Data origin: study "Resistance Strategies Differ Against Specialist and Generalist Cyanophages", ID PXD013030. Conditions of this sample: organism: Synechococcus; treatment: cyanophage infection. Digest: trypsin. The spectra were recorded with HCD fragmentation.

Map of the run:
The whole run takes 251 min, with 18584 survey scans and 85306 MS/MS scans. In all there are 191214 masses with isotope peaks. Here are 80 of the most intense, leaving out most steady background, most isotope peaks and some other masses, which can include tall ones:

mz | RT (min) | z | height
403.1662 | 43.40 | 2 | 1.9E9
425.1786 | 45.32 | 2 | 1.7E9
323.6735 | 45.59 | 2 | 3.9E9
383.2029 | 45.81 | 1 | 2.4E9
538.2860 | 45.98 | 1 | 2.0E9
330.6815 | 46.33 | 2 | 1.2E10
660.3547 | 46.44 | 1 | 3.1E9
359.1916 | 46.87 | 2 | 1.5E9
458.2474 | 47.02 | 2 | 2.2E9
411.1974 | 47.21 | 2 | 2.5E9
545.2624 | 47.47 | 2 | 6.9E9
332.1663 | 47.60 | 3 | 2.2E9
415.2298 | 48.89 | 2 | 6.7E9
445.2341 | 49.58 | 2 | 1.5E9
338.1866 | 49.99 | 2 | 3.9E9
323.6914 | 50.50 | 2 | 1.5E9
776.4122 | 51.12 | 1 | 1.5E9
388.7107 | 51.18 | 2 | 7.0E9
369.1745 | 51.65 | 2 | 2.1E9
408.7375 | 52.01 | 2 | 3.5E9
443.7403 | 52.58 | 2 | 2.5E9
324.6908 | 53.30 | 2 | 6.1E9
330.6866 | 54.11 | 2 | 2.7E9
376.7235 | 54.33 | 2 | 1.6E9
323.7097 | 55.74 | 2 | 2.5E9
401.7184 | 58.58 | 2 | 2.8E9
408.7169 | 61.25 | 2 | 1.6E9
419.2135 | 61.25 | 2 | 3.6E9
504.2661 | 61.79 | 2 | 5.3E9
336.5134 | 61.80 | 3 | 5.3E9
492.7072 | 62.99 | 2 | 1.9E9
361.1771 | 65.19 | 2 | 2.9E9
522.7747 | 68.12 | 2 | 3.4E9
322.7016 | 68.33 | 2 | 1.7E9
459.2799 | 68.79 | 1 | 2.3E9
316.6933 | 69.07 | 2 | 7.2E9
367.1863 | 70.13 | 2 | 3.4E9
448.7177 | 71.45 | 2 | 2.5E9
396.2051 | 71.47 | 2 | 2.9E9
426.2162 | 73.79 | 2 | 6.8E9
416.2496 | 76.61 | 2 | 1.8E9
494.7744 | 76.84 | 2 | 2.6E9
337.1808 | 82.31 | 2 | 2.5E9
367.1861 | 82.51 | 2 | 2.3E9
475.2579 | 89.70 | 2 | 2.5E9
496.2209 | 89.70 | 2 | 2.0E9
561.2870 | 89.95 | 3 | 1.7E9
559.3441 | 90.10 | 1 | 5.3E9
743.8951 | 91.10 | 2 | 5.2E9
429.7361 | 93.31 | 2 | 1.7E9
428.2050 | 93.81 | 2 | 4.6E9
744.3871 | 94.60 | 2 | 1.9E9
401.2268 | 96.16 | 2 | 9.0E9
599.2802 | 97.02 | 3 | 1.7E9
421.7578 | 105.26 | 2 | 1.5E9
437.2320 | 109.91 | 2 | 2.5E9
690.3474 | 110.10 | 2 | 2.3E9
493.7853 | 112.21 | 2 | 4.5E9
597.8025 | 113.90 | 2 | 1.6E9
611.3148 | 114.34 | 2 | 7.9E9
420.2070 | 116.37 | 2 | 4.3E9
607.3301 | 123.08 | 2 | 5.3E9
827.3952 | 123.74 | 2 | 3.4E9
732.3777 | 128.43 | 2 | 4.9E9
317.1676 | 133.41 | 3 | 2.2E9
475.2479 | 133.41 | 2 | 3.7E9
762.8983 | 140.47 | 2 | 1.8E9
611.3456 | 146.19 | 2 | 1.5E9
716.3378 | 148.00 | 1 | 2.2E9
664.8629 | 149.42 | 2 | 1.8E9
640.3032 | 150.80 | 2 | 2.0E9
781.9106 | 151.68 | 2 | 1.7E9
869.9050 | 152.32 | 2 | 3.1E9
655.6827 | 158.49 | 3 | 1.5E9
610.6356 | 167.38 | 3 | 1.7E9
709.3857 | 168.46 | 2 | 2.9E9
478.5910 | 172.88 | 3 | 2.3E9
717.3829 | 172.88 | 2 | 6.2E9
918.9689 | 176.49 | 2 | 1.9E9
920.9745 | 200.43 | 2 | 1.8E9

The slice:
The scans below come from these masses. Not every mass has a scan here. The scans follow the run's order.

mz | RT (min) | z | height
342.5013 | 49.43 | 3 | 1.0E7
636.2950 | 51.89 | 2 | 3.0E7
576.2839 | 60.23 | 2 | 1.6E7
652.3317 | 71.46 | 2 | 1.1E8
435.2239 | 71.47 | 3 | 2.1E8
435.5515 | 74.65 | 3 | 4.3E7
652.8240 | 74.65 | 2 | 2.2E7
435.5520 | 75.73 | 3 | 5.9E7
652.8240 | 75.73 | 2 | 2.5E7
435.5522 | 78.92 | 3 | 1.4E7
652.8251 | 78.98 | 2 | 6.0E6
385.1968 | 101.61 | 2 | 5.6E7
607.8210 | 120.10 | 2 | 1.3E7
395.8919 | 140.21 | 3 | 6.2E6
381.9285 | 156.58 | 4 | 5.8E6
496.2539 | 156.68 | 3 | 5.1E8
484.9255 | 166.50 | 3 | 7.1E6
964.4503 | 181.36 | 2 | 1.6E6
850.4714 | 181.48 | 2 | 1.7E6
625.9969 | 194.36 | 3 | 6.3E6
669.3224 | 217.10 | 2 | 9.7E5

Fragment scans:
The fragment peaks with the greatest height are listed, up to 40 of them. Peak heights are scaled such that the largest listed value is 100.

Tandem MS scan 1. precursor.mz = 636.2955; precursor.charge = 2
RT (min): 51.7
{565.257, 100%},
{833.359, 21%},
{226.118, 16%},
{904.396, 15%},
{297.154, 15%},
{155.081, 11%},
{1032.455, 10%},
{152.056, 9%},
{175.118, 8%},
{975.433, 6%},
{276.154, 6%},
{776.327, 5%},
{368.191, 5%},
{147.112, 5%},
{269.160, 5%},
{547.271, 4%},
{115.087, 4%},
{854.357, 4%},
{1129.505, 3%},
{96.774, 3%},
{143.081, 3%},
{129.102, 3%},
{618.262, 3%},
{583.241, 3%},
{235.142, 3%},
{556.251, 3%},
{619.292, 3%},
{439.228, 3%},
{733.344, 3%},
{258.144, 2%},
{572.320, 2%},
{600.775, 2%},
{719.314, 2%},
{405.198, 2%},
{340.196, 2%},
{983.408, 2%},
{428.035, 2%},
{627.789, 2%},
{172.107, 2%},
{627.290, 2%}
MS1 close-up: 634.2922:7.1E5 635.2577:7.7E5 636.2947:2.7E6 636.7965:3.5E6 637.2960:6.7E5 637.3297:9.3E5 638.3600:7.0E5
Fragment ions: 147.112 (y1), 276.154 (y2), 405.198 (y3), 547.271 (y5), 719.314 (y7), 833.359 (y9), 904.396 (y10), 975.433 (y11), 1032.455 (y12), 1129.505 (y13), 565.257 (y13^2), 600.775 (y14^2), 143.081 (b2), 297.154 (b4), 368.191 (b5), 439.228 (b6), 129.102 (y1-H2O), 258.144 (y2-H2O), 556.251 (y13-H2O^2), 115.087 (a2), 269.160 (a4), 340.196 (a5), 627.290 (prec-H2O^2), 155.081 (int PG), 226.118 (int APG), 627.789 (prec-H2O^2 M+1)
What it could be:
1) AAPGAAGGGDAAEEK (prob. 99%)

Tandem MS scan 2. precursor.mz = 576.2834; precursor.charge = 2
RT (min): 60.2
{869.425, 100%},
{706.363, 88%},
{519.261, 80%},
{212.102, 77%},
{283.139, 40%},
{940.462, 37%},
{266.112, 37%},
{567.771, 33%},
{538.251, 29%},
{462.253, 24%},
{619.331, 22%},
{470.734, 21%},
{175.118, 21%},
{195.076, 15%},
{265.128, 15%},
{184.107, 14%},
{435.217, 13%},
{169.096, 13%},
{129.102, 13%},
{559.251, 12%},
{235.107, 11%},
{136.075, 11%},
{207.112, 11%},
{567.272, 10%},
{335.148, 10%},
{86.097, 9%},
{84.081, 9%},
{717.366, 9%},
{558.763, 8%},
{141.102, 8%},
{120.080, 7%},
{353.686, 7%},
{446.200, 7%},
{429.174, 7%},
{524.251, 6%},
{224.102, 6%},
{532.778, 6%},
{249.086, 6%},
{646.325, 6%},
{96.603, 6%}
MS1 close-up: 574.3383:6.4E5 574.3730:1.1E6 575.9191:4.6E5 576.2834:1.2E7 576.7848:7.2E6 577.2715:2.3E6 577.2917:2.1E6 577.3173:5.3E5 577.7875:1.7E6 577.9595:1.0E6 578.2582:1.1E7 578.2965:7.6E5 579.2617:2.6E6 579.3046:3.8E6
Fragment ions: 175.118 (y1), 335.148 (y2), 619.331 (y4), 706.363 (y5), 353.686 (y5^2), 869.425 (y6), 435.217 (y6^2), 940.462 (y7), 470.734 (y7^2), 519.261 (y8^2), 212.102 (b2), 283.139 (b3), 446.200 (b4), 195.076 (b2-NH3), 265.128 (b3-H2O), 266.112 (b3-NH3), 429.174 (b4-NH3), 184.107 (a2), 567.272 (prec-H2O^2), 567.771 (prec-NH3^2), 141.102 (int PA-CO), 169.096 (int PA), 207.112 (int AY-CO), 235.107 (int AY), 136.075 (imm. Y)
What it could be:
1) NPAYSVK(+57.02)C(+57.02)R (prob. 75%)
2) another sequence or form (prob. 25%)

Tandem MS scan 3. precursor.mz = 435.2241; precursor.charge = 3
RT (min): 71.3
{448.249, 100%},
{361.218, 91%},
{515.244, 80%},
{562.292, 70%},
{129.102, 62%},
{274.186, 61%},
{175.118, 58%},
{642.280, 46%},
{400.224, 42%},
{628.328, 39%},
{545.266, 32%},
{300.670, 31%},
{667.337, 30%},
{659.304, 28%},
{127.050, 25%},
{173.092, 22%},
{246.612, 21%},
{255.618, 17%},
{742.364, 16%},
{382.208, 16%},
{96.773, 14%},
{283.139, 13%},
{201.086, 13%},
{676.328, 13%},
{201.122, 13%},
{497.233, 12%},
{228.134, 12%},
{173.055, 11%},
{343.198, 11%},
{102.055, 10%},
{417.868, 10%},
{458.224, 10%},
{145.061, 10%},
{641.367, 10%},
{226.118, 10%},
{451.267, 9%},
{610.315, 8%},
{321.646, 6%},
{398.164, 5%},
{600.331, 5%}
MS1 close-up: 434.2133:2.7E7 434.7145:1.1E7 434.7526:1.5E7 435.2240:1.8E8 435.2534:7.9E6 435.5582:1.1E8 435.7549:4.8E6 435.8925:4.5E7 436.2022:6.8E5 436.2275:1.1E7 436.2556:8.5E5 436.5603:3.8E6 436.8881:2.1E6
Fragment ions: 175.118 (y1), 274.186 (y2), 361.218 (y3), 448.249 (y4), 562.292 (y5), 676.328 (y6), 173.055 (b2), 515.244 (b5), 628.328 (b6), 742.364 (b7), 545.266 (y5-NH3), 659.304 (y6-NH3), 283.139 (b3-H2O), 382.208 (b4-H2O), 497.233 (b5-H2O), 610.315 (b6-H2O), 145.061 (a2), 600.331 (a6), 228.134 (int LN), 343.198 (int DKV), 458.224 (int DKVD)
What it could be:
1) GDKVDLNNSSVR (prob. 99%)

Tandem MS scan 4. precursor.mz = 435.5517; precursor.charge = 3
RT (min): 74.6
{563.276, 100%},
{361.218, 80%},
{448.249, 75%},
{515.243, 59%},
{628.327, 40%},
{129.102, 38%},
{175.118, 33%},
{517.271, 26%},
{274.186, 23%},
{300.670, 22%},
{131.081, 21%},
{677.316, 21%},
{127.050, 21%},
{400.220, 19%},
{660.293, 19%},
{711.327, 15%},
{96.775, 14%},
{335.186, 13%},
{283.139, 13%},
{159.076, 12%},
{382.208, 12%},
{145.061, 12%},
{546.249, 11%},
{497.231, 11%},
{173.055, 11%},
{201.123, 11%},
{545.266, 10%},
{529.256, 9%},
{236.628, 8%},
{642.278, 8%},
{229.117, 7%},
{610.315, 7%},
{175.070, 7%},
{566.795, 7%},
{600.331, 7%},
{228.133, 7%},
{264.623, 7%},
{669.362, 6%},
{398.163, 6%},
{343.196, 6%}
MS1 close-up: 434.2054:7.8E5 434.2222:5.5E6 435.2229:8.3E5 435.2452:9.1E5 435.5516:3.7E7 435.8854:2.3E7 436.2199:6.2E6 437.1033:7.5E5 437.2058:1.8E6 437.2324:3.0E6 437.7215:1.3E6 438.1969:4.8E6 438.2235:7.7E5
Against scan 3, the neutral mass is about 0.98 Da heavier. Recurring here: that scan's b2, b5, b6, y1, y2, y3 and y4. Moved by the same mass: that scan's y5 to 563.276, y6 to 677.316.
Fragment ions: 175.118 (y1), 274.186 (y2), 361.218 (y3), 448.249 (y4), 563.276 (y5), 677.316 (y6), 566.795 (y10^2), 173.055 (b2), 400.220 (b4), 515.243 (b5), 628.327 (b6), 545.266 (y5-H2O), 546.249 (y5-NH3), 660.293 (y6-NH3), 283.139 (b3-H2O), 382.208 (b4-H2O), 497.231 (b5-H2O), 610.315 (b6-H2O), 145.061 (a2), 600.331 (a6), 175.070 (int SS), 201.123 (int DL-CO), 228.133 (int LN), 229.117 (int DL), 343.196 (int DKV)
What it could be:
1) GDKVDLNN(+0.98)SSVR (prob. 99%)

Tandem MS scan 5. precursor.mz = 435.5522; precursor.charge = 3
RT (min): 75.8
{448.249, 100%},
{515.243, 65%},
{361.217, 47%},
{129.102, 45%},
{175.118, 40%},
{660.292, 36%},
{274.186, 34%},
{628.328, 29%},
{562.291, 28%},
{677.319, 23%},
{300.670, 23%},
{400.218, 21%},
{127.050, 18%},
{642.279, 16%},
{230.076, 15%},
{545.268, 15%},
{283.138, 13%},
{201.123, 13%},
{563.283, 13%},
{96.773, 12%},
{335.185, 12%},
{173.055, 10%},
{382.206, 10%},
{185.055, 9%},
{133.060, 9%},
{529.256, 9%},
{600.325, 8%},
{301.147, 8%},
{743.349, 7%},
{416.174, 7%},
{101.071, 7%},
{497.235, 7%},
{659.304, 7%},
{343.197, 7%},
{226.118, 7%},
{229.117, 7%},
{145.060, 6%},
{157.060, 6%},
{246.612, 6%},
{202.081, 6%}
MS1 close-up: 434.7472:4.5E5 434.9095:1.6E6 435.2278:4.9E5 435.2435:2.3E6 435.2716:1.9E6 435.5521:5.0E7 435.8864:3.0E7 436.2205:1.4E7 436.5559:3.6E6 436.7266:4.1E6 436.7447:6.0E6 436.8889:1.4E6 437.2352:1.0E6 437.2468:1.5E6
The same precursor as scan 4. A modification may sit on another residue here, which would move the fragments between the two sites. Recurring here: that scan's b4, b5, b6, y1, y2, y3, y4 and y6.
Fragment ions: 175.118 (y1), 274.186 (y2), 361.217 (y3), 448.249 (y4), 562.291 (y5), 677.319 (y6), 173.055 (b2), 301.147 (b3), 400.218 (b4), 515.243 (b5), 628.328 (b6), 743.349 (b7), 545.268 (y5-NH3), 659.304 (y6-H2O), 660.292 (y6-NH3), 283.138 (b3-H2O), 382.206 (b4-H2O), 497.235 (b5-H2O), 145.060 (a2), 201.123 (int DL-CO), 202.081 (int NS), 229.117 (int DL), 230.076 (int N(+0.98)N), 343.197 (int DKV)
What it could be:
1) GDKVDLN(+0.98)NSSVR (prob. 90%)
2) GDKVDLNN(+0.98)SSVR (prob. 5%)

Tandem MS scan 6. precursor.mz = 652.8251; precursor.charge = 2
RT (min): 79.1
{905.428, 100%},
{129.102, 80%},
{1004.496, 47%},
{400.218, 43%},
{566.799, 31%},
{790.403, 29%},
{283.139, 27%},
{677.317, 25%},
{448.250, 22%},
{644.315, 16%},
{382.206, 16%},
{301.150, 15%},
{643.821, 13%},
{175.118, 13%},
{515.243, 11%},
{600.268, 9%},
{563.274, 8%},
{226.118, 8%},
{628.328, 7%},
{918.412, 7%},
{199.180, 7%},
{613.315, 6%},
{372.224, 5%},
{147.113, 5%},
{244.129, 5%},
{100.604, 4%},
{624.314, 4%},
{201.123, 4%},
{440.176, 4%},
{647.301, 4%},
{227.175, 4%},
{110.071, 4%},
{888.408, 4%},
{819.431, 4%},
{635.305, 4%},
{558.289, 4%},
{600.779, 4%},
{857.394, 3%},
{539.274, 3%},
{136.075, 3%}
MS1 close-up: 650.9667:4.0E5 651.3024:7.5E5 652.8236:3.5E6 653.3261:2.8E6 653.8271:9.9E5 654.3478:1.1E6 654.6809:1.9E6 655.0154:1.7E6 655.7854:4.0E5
The same neutral mass as scan 5, at another charge, but 3 min later. A modification may sit on another residue here, which would move the fragments between the two sites. The peaks in common include scan 5's b3, b4, b5, b6, y1, y4 and y6.
Fragment ions: 175.118 (y1), 448.250 (y4), 563.274 (y5), 677.317 (y6), 790.403 (y7), 905.428 (y8), 1004.496 (y9), 566.799 (y10^2), 624.314 (y11^2), 301.150 (b3), 400.218 (b4), 515.243 (b5), 628.328 (b6), 857.394 (b8), 888.408 (y8-NH3), 558.289 (y10-NH3^2), 283.139 (b3-H2O), 382.206 (b4-H2O), 372.224 (a4), 643.821 (prec-H2O^2), 644.315 (prec-NH3^2), 244.129 (int DK)
What it could be:
1) GDKVDLNN(+0.98)SSVR (prob. 98%)

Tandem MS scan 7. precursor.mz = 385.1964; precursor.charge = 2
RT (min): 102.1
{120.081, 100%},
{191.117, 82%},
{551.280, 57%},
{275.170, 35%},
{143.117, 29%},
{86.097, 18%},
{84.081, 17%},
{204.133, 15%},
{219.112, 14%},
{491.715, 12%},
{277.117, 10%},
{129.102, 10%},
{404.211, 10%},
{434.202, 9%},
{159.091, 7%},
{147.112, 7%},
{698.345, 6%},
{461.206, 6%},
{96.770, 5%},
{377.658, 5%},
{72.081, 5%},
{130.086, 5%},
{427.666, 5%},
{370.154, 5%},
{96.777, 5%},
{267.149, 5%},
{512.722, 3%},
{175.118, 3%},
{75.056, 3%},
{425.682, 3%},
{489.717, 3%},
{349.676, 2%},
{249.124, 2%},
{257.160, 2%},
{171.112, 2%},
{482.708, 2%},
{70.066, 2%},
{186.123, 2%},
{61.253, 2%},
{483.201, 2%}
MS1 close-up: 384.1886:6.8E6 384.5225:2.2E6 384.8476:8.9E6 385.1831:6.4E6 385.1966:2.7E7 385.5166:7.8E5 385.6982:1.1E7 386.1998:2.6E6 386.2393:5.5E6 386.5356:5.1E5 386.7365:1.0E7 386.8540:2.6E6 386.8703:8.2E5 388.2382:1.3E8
Fragment ions: 147.112 (y1), 204.133 (y2), 275.170 (y3), 404.211 (y4), 551.280 (y5), 698.345 (y6), 349.676 (y6^2), 219.112 (b2), 129.102 (y1-H2O), 130.086 (y1-NH3), 186.123 (y2-H2O), 257.160 (y3-H2O), 191.117 (a2), 249.124 (int FE-CO), 277.117 (int FE), 84.081 (imm. K-NH3), 120.081 (imm. F)
What it could be:
1) AFFEAGK (prob. 99%)

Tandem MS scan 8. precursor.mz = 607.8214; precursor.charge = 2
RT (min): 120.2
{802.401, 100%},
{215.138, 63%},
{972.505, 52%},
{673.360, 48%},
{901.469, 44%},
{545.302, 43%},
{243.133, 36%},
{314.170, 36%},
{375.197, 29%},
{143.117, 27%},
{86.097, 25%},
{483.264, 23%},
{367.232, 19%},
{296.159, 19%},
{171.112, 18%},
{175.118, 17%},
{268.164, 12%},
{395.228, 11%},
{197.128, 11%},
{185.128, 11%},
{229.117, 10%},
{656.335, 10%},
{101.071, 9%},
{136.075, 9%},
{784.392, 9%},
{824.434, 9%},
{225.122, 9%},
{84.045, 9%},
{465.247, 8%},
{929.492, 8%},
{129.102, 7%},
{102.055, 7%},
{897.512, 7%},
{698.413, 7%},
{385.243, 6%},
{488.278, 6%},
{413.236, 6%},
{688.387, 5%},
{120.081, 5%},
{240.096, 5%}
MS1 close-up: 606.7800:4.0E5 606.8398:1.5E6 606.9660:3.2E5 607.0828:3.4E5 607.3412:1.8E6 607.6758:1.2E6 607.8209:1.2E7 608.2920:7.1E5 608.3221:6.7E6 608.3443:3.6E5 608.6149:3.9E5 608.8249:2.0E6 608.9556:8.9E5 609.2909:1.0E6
Fragment ions: 175.118 (y1), 375.197 (y3), 488.278 (y4), 545.302 (y5), 673.360 (y6), 802.401 (y7), 901.469 (y8), 972.505 (y9), 243.133 (b2), 314.170 (b3), 413.236 (b4), 656.335 (y6-NH3), 784.392 (y7-H2O), 225.122 (b2-H2O), 296.159 (b3-H2O), 395.228 (b4-H2O), 102.055 (a1), 215.138 (a2), 385.243 (a4), 143.117 (int AV-CO), 171.112 (int AV), 185.128 (int LA), 229.117 (int VE), 84.045 (imm. E-H2O), 86.097 (imm. L/I), 101.071 (imm. Q)
What it could be:
1) ELAVEQGIAER (prob. 99%)

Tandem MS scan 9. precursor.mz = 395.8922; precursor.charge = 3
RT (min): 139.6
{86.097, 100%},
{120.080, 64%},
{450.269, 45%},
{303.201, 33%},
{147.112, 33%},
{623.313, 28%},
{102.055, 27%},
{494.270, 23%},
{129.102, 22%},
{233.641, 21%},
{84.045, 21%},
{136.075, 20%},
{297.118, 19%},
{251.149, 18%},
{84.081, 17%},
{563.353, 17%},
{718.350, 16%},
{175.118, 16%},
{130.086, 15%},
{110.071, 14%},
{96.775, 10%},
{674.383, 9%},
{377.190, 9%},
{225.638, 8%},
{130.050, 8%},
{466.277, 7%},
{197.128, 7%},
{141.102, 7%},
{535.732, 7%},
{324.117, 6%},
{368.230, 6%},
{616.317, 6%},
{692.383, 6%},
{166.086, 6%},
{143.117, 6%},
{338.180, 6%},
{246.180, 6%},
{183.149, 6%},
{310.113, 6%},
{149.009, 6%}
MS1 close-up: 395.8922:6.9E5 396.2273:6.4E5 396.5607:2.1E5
Fragment ions: none made
What it could be: no confident match

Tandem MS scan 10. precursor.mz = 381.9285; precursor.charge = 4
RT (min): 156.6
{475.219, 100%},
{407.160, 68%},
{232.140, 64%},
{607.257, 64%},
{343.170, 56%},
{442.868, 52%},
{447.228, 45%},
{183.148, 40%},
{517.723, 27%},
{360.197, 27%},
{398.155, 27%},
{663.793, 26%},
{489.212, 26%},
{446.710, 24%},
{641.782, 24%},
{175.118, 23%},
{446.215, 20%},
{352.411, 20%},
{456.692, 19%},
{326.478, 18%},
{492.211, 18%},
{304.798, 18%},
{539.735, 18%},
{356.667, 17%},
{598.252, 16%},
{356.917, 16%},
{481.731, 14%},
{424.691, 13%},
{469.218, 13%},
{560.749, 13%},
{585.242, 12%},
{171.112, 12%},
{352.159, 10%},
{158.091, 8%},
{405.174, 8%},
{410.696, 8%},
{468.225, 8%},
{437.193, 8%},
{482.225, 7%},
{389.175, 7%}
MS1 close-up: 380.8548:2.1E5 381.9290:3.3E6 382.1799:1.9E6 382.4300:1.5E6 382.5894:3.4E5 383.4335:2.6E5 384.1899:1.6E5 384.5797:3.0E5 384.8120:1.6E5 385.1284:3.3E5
Fragment ions: 175.118 (y1), 232.140 (y2), 360.197 (y3), 447.228 (y4), 407.160 (y8^2), 456.692 (y9^2), 492.211 (y10^2), 607.257 (y12^2), 663.793 (y13^2), 356.667 (y14^4), 158.091 (y1-NH3), 343.170 (y3-NH3), 398.155 (y8-H2O^2), 598.252 (y12-H2O^2), 171.112 (a2), 356.917 (y14^4 M+1)
What it could be:
1) TPLTEAVAAADSQGR with a calcium ion in place of two protons (+37.947 Da); the site is not settled (prob. 90%)

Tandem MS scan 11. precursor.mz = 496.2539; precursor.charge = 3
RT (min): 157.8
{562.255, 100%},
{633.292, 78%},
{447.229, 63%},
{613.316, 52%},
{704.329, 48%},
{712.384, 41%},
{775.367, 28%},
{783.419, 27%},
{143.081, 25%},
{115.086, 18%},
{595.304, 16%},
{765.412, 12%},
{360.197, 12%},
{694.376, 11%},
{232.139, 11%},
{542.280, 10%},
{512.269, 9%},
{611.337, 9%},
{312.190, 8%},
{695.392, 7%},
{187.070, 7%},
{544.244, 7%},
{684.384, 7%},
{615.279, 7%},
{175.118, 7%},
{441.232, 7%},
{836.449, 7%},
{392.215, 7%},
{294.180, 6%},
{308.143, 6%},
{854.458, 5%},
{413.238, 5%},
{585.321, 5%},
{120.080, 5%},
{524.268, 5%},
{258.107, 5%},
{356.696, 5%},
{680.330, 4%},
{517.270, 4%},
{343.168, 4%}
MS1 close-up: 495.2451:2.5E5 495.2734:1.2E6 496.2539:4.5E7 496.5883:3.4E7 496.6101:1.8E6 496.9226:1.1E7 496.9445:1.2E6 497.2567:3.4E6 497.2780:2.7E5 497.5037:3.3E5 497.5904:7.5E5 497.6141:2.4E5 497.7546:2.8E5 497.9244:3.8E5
Relative to scan 10, the neutral mass is about 37.95 Da lighter. The peaks in common include scan 10's y1, y2, y3 and y4.
Fragment ions: 175.118 (y1), 232.139 (y2), 360.197 (y3), 447.229 (y4), 562.255 (y5), 633.292 (y6), 704.329 (y7), 775.367 (y8), 312.190 (b3), 413.238 (b4), 542.280 (b5), 613.316 (b6), 712.384 (b7), 783.419 (b8), 854.458 (b9), 343.168 (y3-NH3), 544.244 (y5-H2O), 615.279 (y6-H2O), 308.143 (y6-H2O^2), 294.180 (b3-H2O), 524.268 (b5-H2O), 595.304 (b6-H2O), 694.376 (b7-H2O), 765.412 (b8-H2O), 836.449 (b9-H2O), 585.321 (a6), 115.086 (int AA-CO), 143.081 (int AA), 187.070 (int AD), 258.107 (int AAD), 441.232 (int PLTE), 512.269 (int PLTEA), 611.337 (int PLTEAV)
What it could be:
1) TPLTEAVAAADSQGR (prob. 95%)

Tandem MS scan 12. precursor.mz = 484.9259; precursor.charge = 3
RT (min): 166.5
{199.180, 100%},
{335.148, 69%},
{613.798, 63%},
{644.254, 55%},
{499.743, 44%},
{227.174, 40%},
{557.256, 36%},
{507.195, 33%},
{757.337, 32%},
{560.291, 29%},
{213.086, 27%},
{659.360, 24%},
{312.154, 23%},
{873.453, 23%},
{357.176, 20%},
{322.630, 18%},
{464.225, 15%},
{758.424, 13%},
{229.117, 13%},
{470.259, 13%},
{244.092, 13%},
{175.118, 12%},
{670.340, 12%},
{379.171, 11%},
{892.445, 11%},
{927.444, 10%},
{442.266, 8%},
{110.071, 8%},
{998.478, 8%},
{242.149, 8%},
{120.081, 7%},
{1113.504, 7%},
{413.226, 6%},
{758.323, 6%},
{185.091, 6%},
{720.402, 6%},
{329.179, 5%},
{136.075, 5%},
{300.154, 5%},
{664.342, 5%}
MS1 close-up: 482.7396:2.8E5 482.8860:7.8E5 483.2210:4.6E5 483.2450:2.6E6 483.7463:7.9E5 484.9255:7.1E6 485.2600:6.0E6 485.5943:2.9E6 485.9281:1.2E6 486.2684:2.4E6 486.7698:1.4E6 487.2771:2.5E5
Fragment ions: 175.118 (y1), 335.148 (y2), 507.195 (y4), 644.254 (y5), 322.630 (y5^2), 757.337 (y6), 379.171 (y6^2), 927.444 (y8), 464.225 (y8^2), 998.478 (y9), 499.743 (y9^2), 1113.504 (y10), 557.256 (y10^2), 613.798 (y11^2), 670.340 (y12^2), 227.174 (b2), 199.180 (a2), 229.117 (int LD), 242.149 (int AGL), 244.092 (int DAG), 300.154 (int LDA), 357.176 (int LDAG), 110.071 (imm. H)
What it could be:
1) LLLDAGLLHGDC(+57.02)R (prob. 99%)

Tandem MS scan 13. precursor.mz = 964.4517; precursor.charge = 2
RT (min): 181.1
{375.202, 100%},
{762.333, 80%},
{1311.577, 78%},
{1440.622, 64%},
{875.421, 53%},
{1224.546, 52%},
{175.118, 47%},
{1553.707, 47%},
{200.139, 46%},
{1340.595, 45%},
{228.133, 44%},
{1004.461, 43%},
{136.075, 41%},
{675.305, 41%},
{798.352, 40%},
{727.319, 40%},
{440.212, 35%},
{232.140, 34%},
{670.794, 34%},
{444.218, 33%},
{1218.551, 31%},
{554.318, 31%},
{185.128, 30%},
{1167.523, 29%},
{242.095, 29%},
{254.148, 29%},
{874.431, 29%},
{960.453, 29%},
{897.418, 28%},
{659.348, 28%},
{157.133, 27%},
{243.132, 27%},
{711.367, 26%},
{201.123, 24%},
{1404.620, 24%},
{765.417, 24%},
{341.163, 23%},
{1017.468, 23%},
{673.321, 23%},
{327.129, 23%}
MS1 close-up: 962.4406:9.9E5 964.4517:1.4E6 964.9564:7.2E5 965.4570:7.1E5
Fragment ions: 175.118 (y1), 232.140 (y2), 444.218 (y4), 675.305 (y7), 762.333 (y8), 875.421 (y9), 1004.461 (y10), 1167.523 (y11), 1224.546 (y12), 1311.577 (y13), 1440.622 (y14), 1553.707 (y15), 228.133 (b2), 375.202 (b3), 200.139 (a2), 201.123 (int IS), 243.132 (int LE), 136.075 (imm. Y)
What it could be:
1) NLFLESGYEISGSSPDGR (prob. 99%)

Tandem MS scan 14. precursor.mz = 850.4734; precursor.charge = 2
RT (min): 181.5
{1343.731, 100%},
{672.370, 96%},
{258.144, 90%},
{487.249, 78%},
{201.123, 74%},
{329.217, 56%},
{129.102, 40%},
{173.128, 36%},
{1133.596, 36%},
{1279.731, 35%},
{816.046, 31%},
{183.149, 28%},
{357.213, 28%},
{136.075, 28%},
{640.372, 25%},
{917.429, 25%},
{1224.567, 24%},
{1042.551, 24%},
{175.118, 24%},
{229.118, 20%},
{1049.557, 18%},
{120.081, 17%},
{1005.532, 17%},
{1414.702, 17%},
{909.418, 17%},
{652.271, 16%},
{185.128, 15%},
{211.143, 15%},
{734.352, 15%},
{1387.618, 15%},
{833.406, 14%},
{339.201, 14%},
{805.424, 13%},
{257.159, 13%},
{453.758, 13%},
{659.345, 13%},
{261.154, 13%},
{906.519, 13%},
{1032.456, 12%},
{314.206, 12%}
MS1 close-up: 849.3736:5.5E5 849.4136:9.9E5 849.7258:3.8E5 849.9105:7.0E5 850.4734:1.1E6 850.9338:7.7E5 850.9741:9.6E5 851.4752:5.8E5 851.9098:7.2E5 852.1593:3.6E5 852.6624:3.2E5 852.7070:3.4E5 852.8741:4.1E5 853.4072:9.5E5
Fragment ions: 805.424 (y7), 1005.532 (y9), 1133.596 (y11), 1343.731 (y13), 672.370 (y13^2), 201.123 (b2), 258.144 (b3), 357.213 (b4), 129.102 (y1-H2O), 1279.731 (y13-CH4SO), 640.372 (y13-CH4SO^2), 339.201 (b4-H2O), 173.128 (a2), 329.217 (a4), 183.149 (int PI-CO), 185.128 (int AI), 211.143 (int PI)
What it could be:
1) SLGVPIGATVQAIQAM(+15.99)K (prob. 90%)

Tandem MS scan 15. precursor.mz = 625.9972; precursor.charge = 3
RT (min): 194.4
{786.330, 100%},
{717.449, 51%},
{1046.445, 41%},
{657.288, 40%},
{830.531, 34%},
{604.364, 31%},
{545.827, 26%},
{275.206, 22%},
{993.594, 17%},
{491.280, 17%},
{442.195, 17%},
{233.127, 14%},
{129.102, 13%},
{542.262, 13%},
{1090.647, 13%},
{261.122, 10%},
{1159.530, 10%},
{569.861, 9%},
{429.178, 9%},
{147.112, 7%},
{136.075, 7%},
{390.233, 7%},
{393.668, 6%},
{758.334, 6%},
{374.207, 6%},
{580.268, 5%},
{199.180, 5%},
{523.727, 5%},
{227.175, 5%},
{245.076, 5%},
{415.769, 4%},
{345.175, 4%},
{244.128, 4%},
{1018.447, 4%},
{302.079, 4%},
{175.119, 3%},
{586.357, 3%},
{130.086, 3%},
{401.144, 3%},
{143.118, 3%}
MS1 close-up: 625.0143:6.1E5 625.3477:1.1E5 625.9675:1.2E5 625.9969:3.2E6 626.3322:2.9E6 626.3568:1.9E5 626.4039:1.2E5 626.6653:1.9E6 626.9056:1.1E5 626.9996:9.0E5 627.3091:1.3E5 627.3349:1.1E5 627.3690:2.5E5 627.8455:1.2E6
Fragment ions: 147.112 (y1), 275.206 (y2), 390.233 (y3), 491.280 (y4), 604.364 (y5), 717.449 (y6), 830.531 (y7), 415.769 (y7^2), 993.594 (y8), 1090.647 (y9), 545.827 (y9^2), 429.178 (b4), 542.262 (b5), 657.288 (b6), 786.330 (b7), 1046.445 (b9), 1159.530 (b10), 129.102 (y1-H2O), 130.086 (y1-NH3), 586.357 (y5-H2O), 758.334 (a7), 1018.447 (a9), 199.180 (int IL-CO), 227.175 (int IL), 233.127 (int PY-CO), 244.128 (int DK), 245.076 (int DE), 261.122 (int PY), 345.175 (int TDK), 374.207 (int PYI), 136.075 (imm. Y)
What it could be:
1) M(+15.99)E(-18.01)AVLDEPYILLTDKK (prob. 75%)
2) M(+15.99)EAVLD(-18.01)EPYILLTDKK (prob. 5%)
3) another sequence or form (prob. 20%)

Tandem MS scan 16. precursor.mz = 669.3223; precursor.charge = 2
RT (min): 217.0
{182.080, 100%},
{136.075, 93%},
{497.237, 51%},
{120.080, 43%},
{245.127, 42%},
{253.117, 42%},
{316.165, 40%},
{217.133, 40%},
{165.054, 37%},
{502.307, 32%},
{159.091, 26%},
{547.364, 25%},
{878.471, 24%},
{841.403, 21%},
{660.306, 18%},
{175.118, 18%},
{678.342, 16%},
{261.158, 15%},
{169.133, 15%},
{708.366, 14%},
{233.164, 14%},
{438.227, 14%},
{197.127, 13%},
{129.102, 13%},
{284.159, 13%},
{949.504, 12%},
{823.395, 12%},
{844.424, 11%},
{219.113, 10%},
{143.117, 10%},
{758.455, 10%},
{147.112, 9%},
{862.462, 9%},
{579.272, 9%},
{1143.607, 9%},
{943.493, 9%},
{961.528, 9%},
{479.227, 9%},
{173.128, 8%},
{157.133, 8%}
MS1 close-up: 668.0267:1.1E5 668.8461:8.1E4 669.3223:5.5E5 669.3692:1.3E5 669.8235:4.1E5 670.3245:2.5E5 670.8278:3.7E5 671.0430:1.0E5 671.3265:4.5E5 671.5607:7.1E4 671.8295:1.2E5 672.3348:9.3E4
Fragment ions: 182.080 (y1), 253.117 (y2), 497.237 (y4), 844.424 (y7), 678.342 (b7), 841.403 (b8), 479.227 (y4-H2O), 823.395 (b8-H2O), 129.102 (a2), 217.133 (int PF-CO), 219.113 (int FA), 245.127 (int PF), 316.165 (int PFA), 120.080 (imm. F), 136.075 (imm. Y)
What it could be:
1) VGYSSLAYPFAY (prob. 90%)

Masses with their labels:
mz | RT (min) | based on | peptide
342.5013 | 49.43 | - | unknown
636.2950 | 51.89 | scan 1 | AAPGAAGGGDAAEEK
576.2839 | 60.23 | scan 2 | NPAYSVK(+57.02)C(+57.02)R (uncertain)
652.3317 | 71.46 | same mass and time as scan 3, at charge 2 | GDKVDLNNSSVR
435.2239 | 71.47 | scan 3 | GDKVDLNNSSVR
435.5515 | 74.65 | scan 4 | GDKVDLNN(+0.98)SSVR
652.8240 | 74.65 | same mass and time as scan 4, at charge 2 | GDKVDLNN(+0.98)SSVR
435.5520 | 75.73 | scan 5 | GDKVDLN(+0.98)NSSVR (site uncertain)
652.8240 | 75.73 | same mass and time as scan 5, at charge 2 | GDKVDLN(+0.98)NSSVR (site uncertain)
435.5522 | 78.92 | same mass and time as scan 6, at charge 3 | GDKVDLNN(+0.98)SSVR
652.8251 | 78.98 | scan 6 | GDKVDLNN(+0.98)SSVR
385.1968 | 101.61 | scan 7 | AFFEAGK
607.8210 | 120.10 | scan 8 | ELAVEQGIAER
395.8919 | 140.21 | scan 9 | unknown
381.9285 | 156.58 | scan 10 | TPLTEAVAAADSQGR with a calcium ion in place of two protons (+37.947 Da); the site is not settled
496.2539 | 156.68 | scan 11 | TPLTEAVAAADSQGR
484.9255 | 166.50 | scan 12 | LLLDAGLLHGDC(+57.02)R
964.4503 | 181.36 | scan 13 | NLFLESGYEISGSSPDGR
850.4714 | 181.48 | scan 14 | SLGVPIGATVQAIQAM(+15.99)K
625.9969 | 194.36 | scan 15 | M(+15.99)E(-18.01)AVLDEPYILLTDKK (site uncertain)
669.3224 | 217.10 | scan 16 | VGYSSLAYPFAY